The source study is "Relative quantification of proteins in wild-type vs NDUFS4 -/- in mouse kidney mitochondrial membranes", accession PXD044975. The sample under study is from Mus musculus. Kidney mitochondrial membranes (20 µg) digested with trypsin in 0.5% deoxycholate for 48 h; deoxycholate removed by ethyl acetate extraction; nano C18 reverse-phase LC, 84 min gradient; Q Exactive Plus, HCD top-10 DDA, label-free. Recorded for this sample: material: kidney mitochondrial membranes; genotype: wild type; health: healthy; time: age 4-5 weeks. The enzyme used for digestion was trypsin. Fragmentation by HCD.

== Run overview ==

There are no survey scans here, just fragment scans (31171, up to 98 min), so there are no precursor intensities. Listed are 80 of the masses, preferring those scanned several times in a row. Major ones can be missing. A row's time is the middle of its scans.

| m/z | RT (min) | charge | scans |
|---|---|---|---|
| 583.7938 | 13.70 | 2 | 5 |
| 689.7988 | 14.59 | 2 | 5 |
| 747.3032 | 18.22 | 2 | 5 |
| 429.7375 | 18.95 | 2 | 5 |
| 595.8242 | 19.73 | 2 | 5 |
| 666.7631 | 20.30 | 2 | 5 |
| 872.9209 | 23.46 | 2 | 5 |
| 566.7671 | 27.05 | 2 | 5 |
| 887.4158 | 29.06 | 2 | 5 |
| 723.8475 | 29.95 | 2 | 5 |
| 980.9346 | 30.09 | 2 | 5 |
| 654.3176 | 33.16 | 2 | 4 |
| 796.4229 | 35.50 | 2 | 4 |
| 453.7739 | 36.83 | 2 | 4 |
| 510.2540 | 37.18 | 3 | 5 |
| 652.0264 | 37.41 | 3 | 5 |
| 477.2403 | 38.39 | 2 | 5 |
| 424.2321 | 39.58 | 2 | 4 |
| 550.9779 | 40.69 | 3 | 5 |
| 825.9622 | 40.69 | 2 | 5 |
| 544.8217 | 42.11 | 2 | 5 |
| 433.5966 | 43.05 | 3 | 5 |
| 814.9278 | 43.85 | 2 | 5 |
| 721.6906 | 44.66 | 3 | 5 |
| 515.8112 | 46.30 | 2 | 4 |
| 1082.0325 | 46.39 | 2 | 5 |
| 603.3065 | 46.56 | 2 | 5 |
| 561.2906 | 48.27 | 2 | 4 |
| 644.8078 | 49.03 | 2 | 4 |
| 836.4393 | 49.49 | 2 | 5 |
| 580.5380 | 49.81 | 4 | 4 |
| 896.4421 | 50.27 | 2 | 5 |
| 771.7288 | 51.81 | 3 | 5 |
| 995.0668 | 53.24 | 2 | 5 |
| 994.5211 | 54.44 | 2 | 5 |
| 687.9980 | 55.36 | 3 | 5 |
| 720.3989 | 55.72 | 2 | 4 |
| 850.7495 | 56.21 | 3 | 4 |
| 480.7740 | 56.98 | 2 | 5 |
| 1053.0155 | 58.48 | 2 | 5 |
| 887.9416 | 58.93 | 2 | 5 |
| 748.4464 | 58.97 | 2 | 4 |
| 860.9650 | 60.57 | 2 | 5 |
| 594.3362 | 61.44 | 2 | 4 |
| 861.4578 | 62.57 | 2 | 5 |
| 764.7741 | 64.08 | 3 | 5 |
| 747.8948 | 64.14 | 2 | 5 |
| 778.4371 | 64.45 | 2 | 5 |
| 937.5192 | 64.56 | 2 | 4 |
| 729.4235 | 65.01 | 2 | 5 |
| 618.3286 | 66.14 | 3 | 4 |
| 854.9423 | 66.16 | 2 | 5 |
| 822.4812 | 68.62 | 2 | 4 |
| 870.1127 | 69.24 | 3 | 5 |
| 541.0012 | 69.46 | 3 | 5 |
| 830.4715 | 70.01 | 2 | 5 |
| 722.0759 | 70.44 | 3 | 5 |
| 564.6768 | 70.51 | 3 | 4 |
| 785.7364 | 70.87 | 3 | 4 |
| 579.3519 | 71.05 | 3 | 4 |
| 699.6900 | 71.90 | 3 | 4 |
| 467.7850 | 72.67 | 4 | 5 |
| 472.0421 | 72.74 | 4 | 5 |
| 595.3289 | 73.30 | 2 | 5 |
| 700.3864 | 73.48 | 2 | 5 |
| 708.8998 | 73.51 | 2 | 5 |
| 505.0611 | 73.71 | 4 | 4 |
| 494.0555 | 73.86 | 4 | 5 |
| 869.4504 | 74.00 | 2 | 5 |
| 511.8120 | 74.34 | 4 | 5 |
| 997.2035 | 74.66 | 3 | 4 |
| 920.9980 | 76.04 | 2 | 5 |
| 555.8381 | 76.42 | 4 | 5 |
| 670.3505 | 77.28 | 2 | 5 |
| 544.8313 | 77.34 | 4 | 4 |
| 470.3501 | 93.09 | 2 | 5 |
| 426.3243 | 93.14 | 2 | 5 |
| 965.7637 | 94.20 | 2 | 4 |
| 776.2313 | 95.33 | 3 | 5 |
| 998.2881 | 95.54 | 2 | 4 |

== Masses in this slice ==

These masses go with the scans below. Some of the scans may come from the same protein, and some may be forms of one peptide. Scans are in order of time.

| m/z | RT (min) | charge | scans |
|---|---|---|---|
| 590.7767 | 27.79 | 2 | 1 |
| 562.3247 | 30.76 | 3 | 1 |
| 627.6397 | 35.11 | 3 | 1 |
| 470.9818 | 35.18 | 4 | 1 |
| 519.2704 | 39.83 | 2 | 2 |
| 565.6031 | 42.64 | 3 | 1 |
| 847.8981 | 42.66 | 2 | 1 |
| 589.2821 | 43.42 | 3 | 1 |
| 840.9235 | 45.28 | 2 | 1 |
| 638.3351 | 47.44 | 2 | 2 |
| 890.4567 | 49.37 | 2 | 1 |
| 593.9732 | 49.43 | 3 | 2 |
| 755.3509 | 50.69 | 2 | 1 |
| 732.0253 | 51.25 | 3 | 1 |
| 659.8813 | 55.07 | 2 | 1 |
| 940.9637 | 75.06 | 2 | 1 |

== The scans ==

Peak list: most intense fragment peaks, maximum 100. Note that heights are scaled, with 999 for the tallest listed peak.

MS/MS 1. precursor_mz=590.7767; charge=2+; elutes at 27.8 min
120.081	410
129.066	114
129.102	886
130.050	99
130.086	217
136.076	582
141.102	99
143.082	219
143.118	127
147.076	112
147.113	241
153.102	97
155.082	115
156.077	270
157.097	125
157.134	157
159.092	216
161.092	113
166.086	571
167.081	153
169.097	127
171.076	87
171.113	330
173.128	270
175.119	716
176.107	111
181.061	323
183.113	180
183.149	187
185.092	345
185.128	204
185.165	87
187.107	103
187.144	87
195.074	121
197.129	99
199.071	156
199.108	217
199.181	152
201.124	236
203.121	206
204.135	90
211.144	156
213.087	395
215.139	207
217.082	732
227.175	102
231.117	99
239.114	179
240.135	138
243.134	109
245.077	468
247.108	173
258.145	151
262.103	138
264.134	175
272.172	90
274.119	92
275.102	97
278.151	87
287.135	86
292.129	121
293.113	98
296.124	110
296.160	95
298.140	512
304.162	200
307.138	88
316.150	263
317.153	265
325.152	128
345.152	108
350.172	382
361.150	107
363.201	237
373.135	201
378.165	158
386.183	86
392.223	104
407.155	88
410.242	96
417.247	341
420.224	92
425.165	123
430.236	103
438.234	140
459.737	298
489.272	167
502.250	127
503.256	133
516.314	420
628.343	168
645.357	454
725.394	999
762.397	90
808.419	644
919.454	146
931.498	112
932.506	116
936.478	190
Potential peptides:
1) DEQYEVIER	0.99
Fragment ions: y(1) (175.12), y(2) (304.16), y(3) (417.25), y(4) (516.31), y(5) (645.36), y(6) (808.42), y(7) (936.48), b(2) (245.08), b(3) (373.14), y(2)-NH3 (287.14), y(7)-NH3 (919.45), y(7)-H2O^2 (459.74), a(2) (217.08), imm Y (136.08)

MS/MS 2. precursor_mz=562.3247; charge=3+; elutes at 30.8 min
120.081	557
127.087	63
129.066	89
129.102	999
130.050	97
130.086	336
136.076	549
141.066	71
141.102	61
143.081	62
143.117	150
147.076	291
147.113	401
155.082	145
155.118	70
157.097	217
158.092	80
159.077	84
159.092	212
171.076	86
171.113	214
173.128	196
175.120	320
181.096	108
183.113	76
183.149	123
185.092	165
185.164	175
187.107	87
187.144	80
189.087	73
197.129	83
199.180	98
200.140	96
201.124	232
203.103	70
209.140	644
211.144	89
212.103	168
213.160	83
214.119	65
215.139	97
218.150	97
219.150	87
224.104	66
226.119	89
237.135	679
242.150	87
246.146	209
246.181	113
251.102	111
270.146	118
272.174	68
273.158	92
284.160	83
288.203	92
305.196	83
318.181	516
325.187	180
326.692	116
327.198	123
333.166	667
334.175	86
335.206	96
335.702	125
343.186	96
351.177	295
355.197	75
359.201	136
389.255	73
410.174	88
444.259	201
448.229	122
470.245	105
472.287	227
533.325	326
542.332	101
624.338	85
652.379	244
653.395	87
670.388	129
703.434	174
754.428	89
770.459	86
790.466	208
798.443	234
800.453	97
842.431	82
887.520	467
Potential peptides:
1) TTRLPTQPSGISTVVK	0.99
Fragment ions: y(1) (147.11), y(2) (246.18), y(3)^2 (173.13), y(5) (533.33), y(7) (703.43), y(8) (790.47), y(9) (887.52), y(9)^2 (444.26), b(2) (203.10), b(3) (359.20), b(4) (472.29), b(6) (670.39), b(6)^2 (335.70), b(7) (798.44), y(1)-H2O (129.10), y(1)-NH3 (130.09), y(4)-NH3^2 (215.14), b(2)-H2O (185.09), b(6)-H2O (652.38), b(6)-H2O^2 (326.69), int. PSGI (355.20)

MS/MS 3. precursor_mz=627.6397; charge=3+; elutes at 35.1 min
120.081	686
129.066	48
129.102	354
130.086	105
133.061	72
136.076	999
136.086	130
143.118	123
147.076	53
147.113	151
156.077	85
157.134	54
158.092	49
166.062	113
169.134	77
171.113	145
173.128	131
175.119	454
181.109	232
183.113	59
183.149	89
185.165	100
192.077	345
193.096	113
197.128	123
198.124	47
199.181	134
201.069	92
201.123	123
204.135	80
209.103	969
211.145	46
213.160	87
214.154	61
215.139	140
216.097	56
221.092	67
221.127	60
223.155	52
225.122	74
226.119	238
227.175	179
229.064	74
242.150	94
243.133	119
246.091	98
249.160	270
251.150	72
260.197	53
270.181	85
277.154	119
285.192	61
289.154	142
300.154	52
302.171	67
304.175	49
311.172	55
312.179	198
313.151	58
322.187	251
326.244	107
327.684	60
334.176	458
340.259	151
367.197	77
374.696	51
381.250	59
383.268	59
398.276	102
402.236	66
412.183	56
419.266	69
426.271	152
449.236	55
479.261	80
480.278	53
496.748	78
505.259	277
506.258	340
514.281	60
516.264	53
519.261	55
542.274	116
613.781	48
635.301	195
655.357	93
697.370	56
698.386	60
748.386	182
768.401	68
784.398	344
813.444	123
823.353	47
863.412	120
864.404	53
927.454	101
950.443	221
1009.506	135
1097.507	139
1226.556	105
Potential peptides:
1) AHLGYIEFSDLEGHHR	0.99
Fragment ions: y(1) (175.12), y(2) (312.18), y(3) (449.24), y(3)^2 (225.12), y(4) (506.26), y(5) (635.30), y(6) (748.39), y(6)^2 (374.70), y(7) (863.41), y(8) (950.44), y(9) (1097.51), y(10) (1226.56), y(10)^2 (613.78), b(2) (209.10), b(3) (322.19), b(5) (542.27), b(6) (655.36), b(7) (784.40), y(1)-NH3 (158.09), b(3)-H2O (304.18), a(2) (181.11), a(5) (514.28), int. LG-CO (143.12), int. LG (171.11), int. GY-CO (193.10), int. IE-CO (215.14), int. GY (221.09), int. HL-CO (223.16), int. IE (243.13), int. YI-CO (249.16), int. HL (251.15), int. YI (277.15), int. LEG (300.15), int. LGY (334.18), imm F (120.08), imm Y (136.08)

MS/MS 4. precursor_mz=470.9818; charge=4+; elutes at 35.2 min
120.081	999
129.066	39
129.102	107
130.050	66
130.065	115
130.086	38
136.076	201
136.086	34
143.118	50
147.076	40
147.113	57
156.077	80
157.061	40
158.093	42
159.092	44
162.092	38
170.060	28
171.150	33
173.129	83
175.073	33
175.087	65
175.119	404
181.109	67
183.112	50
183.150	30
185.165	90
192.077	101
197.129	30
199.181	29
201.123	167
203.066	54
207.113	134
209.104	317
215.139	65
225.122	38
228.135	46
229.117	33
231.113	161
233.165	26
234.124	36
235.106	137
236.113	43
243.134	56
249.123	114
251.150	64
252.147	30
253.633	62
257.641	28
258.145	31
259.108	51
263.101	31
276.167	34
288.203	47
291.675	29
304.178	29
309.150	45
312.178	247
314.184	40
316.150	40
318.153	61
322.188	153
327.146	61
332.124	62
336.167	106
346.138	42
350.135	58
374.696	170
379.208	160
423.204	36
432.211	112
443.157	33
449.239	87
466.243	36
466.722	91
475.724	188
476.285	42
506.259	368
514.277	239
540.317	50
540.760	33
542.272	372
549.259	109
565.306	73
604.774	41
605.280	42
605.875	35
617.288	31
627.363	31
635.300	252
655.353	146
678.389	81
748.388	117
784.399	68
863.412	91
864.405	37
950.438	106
Same neutral mass as scan 3, in a different charge state and at about the same time. Recurring here: that scan's y(3), y(3)^2, y(4), y(5), y(6), y(6)^2, y(7) and y(8).
Potential peptides:
1) AHLGYIEFSDLEGHHR	0.99
Fragment ions: y(1) (175.12), y(2) (312.18), y(3) (449.24), y(3)^2 (225.12), y(4) (506.26), y(4)^2 (253.63), y(5) (635.30), y(5)^2 (318.15), y(6) (748.39), y(6)^2 (374.70), y(7) (863.41), y(7)^2 (432.21), y(8) (950.44), y(8)^2 (475.72), y(9)^2 (549.26), b(2) (209.10), b(3) (322.19), b(4) (379.21), b(5) (542.27), b(6) (655.35), b(7) (784.40), b(8)^2 (466.24), y(1)-NH3 (158.09), y(5)-H2O (617.29), y(5)-H2O^2 (309.15), y(7)-H2O^2 (423.20), y(10)-H2O^2 (604.77), b(3)-H2O (304.18), a(2) (181.11), a(5) (514.28), a(6) (627.36), p-NH3^4 (466.72), int. SD-CO (175.07), int. DL-CO (201.12), int. SD (203.07), int. FS-CO (207.11), int. IE-CO (215.14), int. DL (229.12), int. FS (235.11), int. IE (243.13), int. HL (251.15), int. SDL (316.15), int. FSD-H2O (332.12), int. FSD (350.14), imm F (120.08), imm Y (136.08), y(10)-H2O^2 13C (605.28)

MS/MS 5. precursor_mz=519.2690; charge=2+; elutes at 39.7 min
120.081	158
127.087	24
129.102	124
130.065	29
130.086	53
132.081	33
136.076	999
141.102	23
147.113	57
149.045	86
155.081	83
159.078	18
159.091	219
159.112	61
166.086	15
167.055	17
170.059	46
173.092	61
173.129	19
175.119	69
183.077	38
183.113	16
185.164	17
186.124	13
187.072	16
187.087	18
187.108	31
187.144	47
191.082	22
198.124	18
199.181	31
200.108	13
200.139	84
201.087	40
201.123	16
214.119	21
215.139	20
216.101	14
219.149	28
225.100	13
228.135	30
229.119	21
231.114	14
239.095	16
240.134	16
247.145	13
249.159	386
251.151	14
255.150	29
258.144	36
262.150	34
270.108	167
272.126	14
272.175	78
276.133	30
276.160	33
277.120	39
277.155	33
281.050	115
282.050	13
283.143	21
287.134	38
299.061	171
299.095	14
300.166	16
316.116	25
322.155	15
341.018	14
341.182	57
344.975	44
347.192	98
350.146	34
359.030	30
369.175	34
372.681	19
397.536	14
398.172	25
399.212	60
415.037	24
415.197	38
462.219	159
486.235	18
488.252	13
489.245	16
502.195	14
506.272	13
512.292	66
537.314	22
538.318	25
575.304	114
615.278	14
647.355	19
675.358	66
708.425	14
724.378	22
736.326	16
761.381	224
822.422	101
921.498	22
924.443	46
Potential peptides:
1) LYWIDAEK	0.99
Fragment ions: y(1) (147.11), y(3) (347.19), y(4) (462.22), y(5) (575.30), y(6) (761.38), y(7) (924.44), b(2) (277.16), y(1)-H2O (129.10), y(1)-NH3 (130.09), y(2)-H2O (258.14), y(6)-NH3^2 (372.68), a(2) (249.16), int. DA-CO (159.08), int. AE-CO (173.09), int. AE-H2O (183.08), int. DA (187.07), int. AE (201.09), int. ID-CO (201.12), int. ID (229.12), int. DAE (316.12), int. WID (415.20), int. WIDA (486.24), imm Y (136.08), imm W (159.09)

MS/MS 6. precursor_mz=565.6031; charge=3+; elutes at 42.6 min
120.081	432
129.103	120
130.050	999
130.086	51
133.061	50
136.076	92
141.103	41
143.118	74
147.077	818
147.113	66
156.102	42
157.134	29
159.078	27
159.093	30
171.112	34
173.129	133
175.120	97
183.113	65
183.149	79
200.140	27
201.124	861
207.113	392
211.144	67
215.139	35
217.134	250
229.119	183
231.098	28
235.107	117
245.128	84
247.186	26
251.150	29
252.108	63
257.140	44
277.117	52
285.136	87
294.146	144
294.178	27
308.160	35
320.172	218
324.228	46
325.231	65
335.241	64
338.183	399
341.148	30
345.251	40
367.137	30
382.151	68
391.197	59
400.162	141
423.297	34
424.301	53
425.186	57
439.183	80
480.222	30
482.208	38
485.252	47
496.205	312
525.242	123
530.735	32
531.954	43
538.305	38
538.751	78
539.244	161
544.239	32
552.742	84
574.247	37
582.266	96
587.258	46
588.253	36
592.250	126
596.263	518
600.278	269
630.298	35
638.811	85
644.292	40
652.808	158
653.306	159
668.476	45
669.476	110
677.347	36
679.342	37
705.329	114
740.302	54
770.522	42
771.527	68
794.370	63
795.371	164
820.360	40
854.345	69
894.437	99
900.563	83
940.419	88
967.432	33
Potential peptides:
1) SLHFDPQDHNLPFQ	0.99
Fragment ions: y(1) (147.08), y(2) (294.15), y(3) (391.20), b(2) (201.12), b(3) (338.18), b(4) (485.25), b(5) (600.28), b(8) (940.42), b(9)^2 (539.24), b(10)^2 (596.26), b(11)^2 (652.81), y(1)-NH3 (130.05), y(2)-NH3 (277.12), b(2)-H2O (183.11), b(3)-H2O (320.17), b(5)-H2O (582.27), b(10)-H2O^2 (587.26), b(11)-NH3^2 (644.29), a(2) (173.13), int. LP-CO (183.15), int. LP (211.14), int. PF-CO (217.13), int. PF (245.13), int. LH (251.15), int. HN (252.11), int. HF-CO (257.14), int. HF (285.14), int. DPQ (341.15), int. DHN (367.14), int. HFD (400.16), int. DHNL (480.22), int. PQDHN (592.25), int. PQDHNL (705.33), imm F (120.08), b(11)^2 13C (653.31)

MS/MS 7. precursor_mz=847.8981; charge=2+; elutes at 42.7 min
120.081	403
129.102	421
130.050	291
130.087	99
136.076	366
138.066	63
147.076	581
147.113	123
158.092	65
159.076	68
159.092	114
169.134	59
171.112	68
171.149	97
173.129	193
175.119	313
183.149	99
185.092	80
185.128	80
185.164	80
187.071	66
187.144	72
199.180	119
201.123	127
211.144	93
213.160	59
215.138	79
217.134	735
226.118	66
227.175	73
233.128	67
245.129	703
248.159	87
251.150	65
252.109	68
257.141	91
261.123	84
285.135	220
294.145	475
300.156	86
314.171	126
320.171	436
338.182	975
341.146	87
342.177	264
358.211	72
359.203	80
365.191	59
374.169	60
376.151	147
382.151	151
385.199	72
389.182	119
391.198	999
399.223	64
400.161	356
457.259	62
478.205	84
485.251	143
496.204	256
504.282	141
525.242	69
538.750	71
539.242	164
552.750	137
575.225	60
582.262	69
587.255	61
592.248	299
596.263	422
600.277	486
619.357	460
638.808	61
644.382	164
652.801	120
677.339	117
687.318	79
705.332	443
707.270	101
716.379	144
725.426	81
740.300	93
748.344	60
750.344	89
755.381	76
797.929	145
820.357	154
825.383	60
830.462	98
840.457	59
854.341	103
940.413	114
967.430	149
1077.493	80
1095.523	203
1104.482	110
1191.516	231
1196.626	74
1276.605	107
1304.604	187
The same neutral mass as scan 6, at another charge and at about the same time. Shared peaks include that scan's b(5), b(8), b(9)^2, b(10)^2, b(11)^2, y(1), y(2) and y(3).
Potential peptides:
1) SLHFDPQDHNLPFQ	0.99
Fragment ions: y(1) (147.08), y(2) (294.15), y(3) (391.20), y(4) (504.28), y(6) (755.38), y(9) (1095.52), b(2) (201.12), b(3) (338.18), b(4) (485.25), b(5) (600.28), b(7) (825.38), b(8) (940.41), b(9)^2 (539.24), b(10) (1191.52), b(10)^2 (596.26), b(11) (1304.60), b(11)^2 (652.80), y(1)-NH3 (130.05), y(3)-NH3 (374.17), b(3)-H2O (320.17), b(5)-H2O (582.26), b(10)-H2O^2 (587.26), a(2) (173.13), a(4) (457.26), a(11) (1276.61), int. LP-CO (183.15), int. LP (211.14), int. PF-CO (217.13), int. PQ (226.12), int. PF (245.13), int. LH (251.15), int. HN (252.11), int. HF-CO (257.14), int. HF (285.14), int. DPQ (341.15), int. LPF (358.21), int. HNL (365.19), int. HFD (400.16), int. PQDH (478.21), int. PQDHN (592.25), int. PQDHNL (705.33), imm F (120.08)

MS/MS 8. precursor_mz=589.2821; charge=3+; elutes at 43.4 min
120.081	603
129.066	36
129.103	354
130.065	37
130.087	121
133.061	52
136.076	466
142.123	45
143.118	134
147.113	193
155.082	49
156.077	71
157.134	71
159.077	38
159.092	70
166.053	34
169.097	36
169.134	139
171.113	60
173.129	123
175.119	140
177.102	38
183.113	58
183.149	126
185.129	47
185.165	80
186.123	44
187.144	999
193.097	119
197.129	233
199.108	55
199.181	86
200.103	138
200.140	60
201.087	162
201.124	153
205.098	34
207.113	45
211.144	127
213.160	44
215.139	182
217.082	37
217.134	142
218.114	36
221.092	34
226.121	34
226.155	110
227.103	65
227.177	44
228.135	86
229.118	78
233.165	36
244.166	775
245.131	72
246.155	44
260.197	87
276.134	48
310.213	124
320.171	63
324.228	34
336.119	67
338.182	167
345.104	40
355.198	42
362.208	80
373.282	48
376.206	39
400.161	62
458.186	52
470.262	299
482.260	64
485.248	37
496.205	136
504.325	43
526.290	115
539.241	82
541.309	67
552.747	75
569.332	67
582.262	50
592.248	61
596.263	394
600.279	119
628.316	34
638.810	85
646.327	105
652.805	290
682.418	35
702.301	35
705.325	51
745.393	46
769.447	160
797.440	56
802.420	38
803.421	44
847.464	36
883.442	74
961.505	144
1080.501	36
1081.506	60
Relative to scan 6, this peptide measures about 71.04 Da heavier. Recurring here: that scan's b(2), b(3), b(4), b(5), b(9)^2, b(10)^2 and b(11)^2. Moved by the same mass: scan 6's y(1) to 218.11 (y(2) here).
Potential peptides:
1) SLHFDPQDHNLPFQA	0.99
Fragment ions: y(2) (218.11), b(2) (201.12), b(3) (338.18), b(4) (485.25), b(5) (600.28), b(9)^2 (539.24), b(10)^2 (596.26), b(11)^2 (652.81), y(2)-H2O (200.10), y(2)-NH3 (201.09), b(2)-H2O (183.11), b(3)-H2O (320.17), b(5)-H2O (582.26), a(2) (173.13), int. HFD (400.16), int. PQDHN (592.25), imm F (120.08)

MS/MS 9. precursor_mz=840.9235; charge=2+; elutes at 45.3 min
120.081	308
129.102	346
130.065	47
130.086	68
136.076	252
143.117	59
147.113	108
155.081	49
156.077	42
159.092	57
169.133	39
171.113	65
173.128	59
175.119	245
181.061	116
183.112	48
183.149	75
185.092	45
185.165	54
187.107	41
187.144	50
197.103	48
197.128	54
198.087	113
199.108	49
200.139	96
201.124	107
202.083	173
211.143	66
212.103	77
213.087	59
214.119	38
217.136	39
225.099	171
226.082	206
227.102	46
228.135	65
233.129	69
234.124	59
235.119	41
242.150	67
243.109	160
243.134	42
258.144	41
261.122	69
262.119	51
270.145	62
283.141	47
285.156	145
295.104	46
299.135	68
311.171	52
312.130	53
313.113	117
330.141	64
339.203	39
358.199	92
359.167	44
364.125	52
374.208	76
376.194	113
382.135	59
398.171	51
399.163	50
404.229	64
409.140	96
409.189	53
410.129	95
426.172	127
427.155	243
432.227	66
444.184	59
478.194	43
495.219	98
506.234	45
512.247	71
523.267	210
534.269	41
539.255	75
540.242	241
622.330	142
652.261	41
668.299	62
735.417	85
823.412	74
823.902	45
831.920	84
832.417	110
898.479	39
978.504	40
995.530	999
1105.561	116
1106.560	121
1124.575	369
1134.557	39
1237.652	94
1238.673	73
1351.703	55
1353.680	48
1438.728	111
Potential peptides:
1) QNSNIEPYLVFSNR	0.99
Fragment ions: y(1) (175.12), y(3) (376.19), y(4) (523.27), y(5) (622.33), y(6) (735.42), y(7) (898.48), y(8) (995.53), y(9) (1124.58), y(10) (1237.65), y(11) (1351.70), y(12) (1438.73), b(2) (243.11), b(3) (330.14), b(4) (444.18), y(3)-NH3 (359.17), y(4)-NH3 (506.23), y(8)-NH3 (978.50), y(9)-H2O (1106.56), b(2)-H2O (225.10), b(2)-NH3 (226.08), b(3)-H2O (312.13), b(3)-NH3 (313.11), b(4)-H2O (426.17), b(4)-NH3 (427.16), b(5)-H2O (539.26), b(5)-NH3 (540.24), b(6)-H2O (668.30), p-H2O^2 (831.92), int. EP-CO (199.11), int. NI-CO (200.14), int. NS (202.08), int. EP (227.10), int. NI (228.14), int. PY-CO (233.13), int. IE (243.13), int. PY (261.12), int. PYL (374.21), imm F (120.08), imm Y (136.08), p-H2O^2 13C (832.42)

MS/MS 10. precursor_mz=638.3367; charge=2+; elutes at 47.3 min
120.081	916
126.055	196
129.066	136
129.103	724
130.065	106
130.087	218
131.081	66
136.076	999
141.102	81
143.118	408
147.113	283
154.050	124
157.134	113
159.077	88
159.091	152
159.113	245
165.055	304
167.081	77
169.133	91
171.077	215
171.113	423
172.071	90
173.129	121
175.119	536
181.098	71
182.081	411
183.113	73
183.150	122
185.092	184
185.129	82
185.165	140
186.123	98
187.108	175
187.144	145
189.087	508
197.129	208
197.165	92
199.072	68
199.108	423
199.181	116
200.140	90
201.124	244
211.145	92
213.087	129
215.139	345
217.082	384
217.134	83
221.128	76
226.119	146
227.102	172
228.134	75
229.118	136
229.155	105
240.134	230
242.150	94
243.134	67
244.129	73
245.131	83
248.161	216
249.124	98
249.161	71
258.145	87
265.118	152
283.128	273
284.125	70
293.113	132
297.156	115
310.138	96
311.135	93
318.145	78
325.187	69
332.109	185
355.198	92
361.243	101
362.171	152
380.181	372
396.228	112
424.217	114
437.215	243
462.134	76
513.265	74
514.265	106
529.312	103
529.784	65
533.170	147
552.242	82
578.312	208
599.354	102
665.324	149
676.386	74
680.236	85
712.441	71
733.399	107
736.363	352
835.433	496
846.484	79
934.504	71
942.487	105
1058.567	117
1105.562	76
Potential peptides:
1) GLGNVVALDFDR	0.99
Fragment ions: y(1) (175.12), y(3) (437.22), y(4) (552.24), y(5) (665.32), y(6) (736.36), y(7) (835.43), y(8) (934.50), y(10) (1105.56), b(2) (171.11), b(3) (228.13), b(5)-NH3 (424.22), a(2) (143.12), a(3) (200.14), imm F (120.08)

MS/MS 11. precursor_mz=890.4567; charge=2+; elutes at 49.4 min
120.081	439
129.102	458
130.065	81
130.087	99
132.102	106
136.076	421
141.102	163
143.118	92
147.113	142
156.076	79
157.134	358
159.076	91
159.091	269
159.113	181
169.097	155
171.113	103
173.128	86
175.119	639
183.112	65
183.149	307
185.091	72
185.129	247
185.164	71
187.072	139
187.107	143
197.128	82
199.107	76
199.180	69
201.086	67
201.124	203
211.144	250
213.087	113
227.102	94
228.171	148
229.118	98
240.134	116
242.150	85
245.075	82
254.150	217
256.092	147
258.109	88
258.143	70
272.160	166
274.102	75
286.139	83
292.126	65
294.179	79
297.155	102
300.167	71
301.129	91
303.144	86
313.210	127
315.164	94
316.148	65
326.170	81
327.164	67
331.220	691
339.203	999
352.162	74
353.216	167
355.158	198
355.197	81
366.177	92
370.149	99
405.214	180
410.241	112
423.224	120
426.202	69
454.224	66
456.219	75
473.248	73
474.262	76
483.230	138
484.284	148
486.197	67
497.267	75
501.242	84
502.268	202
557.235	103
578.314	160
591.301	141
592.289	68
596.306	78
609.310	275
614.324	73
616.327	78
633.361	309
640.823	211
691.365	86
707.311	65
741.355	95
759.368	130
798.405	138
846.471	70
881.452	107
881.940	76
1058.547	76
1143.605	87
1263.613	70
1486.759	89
Potential peptides:
1) AISVEGMAIALDYDRR	0.90
Fragment ions: y(1) (175.12), y(2) (331.22), y(4) (609.31), y(11)^2 (640.82), b(2) (185.13), b(3) (272.16), b(8) (759.37), y(2)-H2O (313.21), y(4)-H2O (591.30), y(4)-NH3 (592.29), y(5)-NH3 (707.31), y(8)-H2O^2 (502.27), y(11)-NH3 (1263.61), b(3)-H2O (254.15), b(4)-H2O (353.22), b(8)-H2O (741.36), a(2) (157.13), p-H2O^2 (881.45), p-NH3^2 (881.94), int. VEG (286.14), int. SVE (316.15), imm Y (136.08)

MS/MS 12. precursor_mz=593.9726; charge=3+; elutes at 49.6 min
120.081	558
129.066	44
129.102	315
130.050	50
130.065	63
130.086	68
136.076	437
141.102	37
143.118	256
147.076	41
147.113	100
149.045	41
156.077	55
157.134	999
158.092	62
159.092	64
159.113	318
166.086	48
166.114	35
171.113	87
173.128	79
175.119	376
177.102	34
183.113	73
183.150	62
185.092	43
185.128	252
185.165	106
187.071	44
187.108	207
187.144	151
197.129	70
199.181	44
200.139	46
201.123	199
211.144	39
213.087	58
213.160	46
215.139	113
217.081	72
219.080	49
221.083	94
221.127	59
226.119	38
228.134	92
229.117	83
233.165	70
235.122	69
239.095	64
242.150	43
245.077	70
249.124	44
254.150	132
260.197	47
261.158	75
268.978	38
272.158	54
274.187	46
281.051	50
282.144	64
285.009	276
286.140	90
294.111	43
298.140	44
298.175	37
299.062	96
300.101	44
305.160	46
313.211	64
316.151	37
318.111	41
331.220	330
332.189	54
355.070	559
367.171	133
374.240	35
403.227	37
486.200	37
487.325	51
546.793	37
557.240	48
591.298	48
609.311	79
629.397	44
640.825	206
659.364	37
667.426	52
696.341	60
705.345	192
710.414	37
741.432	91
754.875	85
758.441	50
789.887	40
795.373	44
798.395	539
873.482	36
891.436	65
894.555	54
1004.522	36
The same neutral mass as scan 11, in a different charge state and at about the same time. Recurring here: scan 11's b(2), b(3), y(1), y(2), y(4) and y(11)^2.
Potential peptides:
1) AISVEGMAIALDYDRR	0.99
Fragment ions: y(1) (175.12), y(2) (331.22), y(2)^2 (166.11), y(4) (609.31), y(4)^2 (305.16), y(9)^2 (546.79), y(11)^2 (640.83), y(12)^2 (705.35), y(13)^2 (754.88), y(14)^2 (798.40), b(2) (185.13), b(3) (272.16), y(1)-NH3 (158.09), y(2)-H2O (313.21), y(4)-H2O (591.30), y(7)-NH3 (891.44), y(8)-NH3 (1004.52), y(12)-H2O^2 (696.34), y(14)-NH3^2 (789.89), b(3)-H2O (254.15), a(2) (157.13), int. VEG (286.14), int. SVE-H2O (298.14), int. EGM-H2O (300.10), int. SVE (316.15), int. EGM (318.11), imm Y (136.08)

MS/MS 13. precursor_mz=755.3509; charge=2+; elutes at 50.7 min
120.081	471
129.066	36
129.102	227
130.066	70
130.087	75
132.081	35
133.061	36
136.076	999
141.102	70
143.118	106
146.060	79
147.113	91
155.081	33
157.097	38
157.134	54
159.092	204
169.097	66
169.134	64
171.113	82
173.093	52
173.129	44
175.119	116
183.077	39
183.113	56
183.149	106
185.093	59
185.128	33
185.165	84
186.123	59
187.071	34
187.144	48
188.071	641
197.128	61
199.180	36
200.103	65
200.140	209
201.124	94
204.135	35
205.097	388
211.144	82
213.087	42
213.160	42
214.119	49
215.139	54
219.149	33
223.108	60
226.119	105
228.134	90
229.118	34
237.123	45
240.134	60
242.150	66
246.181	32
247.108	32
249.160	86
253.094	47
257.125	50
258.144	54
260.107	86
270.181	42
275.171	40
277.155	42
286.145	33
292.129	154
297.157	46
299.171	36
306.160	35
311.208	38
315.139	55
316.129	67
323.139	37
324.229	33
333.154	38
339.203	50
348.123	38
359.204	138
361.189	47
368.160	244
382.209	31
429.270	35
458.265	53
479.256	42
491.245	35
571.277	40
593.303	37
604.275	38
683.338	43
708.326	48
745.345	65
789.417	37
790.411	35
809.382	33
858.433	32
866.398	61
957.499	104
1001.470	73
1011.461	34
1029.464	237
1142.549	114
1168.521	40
Potential peptides:
1) GLAVDHDTGYIYW	0.99
Fragment ions: y(1) (205.10), y(2) (368.16), b(2) (171.11), b(3) (242.15), b(6) (593.30), b(6)^2 (297.16), b(7) (708.33), b(8) (809.38), b(9) (866.40), b(10) (1029.46), b(11) (1142.55), b(10)-H2O (1011.46), a(2) (143.12), a(10) (1001.47), imm Y (136.08), imm W (159.09)

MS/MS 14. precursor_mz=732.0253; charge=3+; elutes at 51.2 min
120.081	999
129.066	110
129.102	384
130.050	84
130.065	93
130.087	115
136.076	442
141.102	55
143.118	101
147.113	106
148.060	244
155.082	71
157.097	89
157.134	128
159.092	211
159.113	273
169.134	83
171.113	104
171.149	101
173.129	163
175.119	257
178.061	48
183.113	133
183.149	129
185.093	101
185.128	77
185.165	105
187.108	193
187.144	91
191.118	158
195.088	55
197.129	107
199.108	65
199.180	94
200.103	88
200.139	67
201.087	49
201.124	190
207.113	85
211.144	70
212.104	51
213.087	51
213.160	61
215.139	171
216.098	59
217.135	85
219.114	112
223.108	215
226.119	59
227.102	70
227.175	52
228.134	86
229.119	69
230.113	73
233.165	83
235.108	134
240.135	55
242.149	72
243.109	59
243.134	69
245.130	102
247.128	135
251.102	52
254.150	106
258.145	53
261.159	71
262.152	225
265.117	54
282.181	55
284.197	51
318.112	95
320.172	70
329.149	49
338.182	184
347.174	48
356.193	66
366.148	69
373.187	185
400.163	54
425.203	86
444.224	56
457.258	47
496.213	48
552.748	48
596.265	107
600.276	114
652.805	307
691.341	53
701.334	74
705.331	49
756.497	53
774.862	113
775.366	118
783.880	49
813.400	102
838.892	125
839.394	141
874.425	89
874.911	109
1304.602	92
Relative to scan 8, this peptide measures about 428.23 Da heavier. Recurring here: scan 8's b(2), b(3), b(5), b(10)^2 and b(11)^2.
Potential peptides:
1) SLHFDPQDHNLPFQAISVE	0.99
Fragment ions: y(1) (148.06), y(2) (247.13), b(2) (201.12), b(3) (338.18), b(5) (600.28), b(10)^2 (596.27), b(11) (1304.60), b(11)^2 (652.81), b(12)^2 (701.33), b(13)^2 (774.86), b(14)^2 (838.89), b(15)^2 (874.43), y(1)-H2O (130.05), y(2)-H2O (229.12), b(2)-H2O (183.11), b(3)-H2O (320.17), a(2) (173.13), int. FQA (347.17), int. PFQ (373.19), int. HFD (400.16), int. PFQA (444.22), int. PQDHNL (705.33), imm F (120.08), b(13)^2 13C (775.37), b(14)^2 13C (839.39)

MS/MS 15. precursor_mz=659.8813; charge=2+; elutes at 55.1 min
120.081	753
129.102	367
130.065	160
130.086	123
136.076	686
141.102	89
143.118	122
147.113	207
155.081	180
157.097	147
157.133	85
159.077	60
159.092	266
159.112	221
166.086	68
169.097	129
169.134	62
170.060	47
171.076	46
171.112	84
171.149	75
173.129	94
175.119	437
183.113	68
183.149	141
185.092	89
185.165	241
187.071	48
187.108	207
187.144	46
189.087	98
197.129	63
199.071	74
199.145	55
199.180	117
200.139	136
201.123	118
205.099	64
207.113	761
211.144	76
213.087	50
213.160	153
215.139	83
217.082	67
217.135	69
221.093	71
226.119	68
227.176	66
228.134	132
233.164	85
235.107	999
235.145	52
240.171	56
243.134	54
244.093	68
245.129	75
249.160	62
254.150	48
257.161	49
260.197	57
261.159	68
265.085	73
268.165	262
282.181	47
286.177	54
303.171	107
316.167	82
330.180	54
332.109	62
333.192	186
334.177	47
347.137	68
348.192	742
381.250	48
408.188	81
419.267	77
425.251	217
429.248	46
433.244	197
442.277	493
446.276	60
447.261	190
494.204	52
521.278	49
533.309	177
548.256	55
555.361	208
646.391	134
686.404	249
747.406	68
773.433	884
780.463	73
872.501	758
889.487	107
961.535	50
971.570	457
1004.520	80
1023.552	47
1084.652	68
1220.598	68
Potential peptides:
1) SFIVVSMLPAVR	0.99
Fragment ions: y(1) (175.12), y(4) (442.28), y(5) (555.36), y(6) (686.40), y(7) (773.43), y(8) (872.50), y(9) (971.57), y(10) (1084.65), b(2) (235.11), b(3) (348.19), b(4) (447.26), y(2)-NH3 (257.16), y(4)-NH3 (425.25), b(3)-H2O (330.18), b(4)-H2O (429.25), a(2) (207.11), a(4) (419.27), int. PA-CO (141.10), int. AV-CO (143.12), int. VS-CO (159.11), int. PA (169.10), int. AV (171.11), int. VV-CO (171.15), int. LP-CO (183.15), int. IV-CO (185.17), int. VS (187.11), int. VV (199.15), int. LP (211.14), int. IV (213.16), int. FI-CO (233.16), int. FI (261.16), int. PAV (268.17), int. LPA (282.18), int. VVS (286.18), int. LPAV (381.25), imm F (120.08)

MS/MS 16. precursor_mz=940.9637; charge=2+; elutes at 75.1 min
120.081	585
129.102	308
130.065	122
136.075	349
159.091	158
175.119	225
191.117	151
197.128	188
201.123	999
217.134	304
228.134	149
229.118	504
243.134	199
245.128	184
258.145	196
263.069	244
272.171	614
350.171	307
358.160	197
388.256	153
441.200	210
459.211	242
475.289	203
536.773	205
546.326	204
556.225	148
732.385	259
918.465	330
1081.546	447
Potential peptides:
1) DLETDLLYWADASLQK	0.99
Fragment ions: y(3) (388.26), y(4) (475.29), y(5) (546.33), y(7) (732.39), y(8) (918.47), y(9) (1081.55), b(2) (229.12), b(3) (358.16), b(4) (459.21), y(1)-H2O (129.10), y(2)-NH3 (258.15), b(4)-H2O (441.20), b(5)-H2O (556.23), a(2) (201.12), int. LE (243.13), imm Y (136.08), imm W (159.09)

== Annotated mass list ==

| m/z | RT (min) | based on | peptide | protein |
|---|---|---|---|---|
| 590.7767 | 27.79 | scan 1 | DEQYEVIER | Lrp2 |
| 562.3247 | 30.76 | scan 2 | TTRLPTQPSGISTVVK | Lrp2 |
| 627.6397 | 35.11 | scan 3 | AHLGYIEFSDLEGHHR | Lrp2 |
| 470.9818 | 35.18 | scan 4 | AHLGYIEFSDLEGHHR | Lrp2 |
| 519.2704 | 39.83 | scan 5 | LYWIDAEK | Lrp2 |
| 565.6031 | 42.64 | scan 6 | SLHFDPQDHNLPFQ | Lrp2 |
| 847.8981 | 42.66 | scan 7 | SLHFDPQDHNLPFQ | Lrp2 |
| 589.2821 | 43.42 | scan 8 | SLHFDPQDHNLPFQA | Lrp2 |
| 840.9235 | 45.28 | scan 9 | QNSNIEPYLVFSNR | Lrp2 |
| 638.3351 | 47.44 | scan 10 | GLGNVVALDFDR | Lrp2 |
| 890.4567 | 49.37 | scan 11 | AISVEGMAIALDYDRR | Lrp2 |
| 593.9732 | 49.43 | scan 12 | AISVEGMAIALDYDRR | Lrp2 |
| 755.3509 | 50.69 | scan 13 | GLAVDHDTGYIYW | Lrp2 |
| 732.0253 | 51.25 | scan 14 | SLHFDPQDHNLPFQAISVE | Lrp2 |
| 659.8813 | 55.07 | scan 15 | SFIVVSMLPAVR | Lrp2 |
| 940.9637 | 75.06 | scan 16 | DLETDLLYWADASLQK | Lrp2 |

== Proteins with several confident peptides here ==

- Scans 1, 2, 3, 4, 5, 6, 7, 8, 9, 10, 11, 12, 13, 14, 15 and 16: 13 peptides of Low-density lipoprotein receptor-related protein 2 (Lrp2, A2ARV4). These scans cover residues 1978-1986, 2064-2075, 2239-2251, 2401-2430, 2560-2575, 2631-2646, 3195-3208, 3227-3238, 3243-3250 and 3386-3401 of its 4660 residues.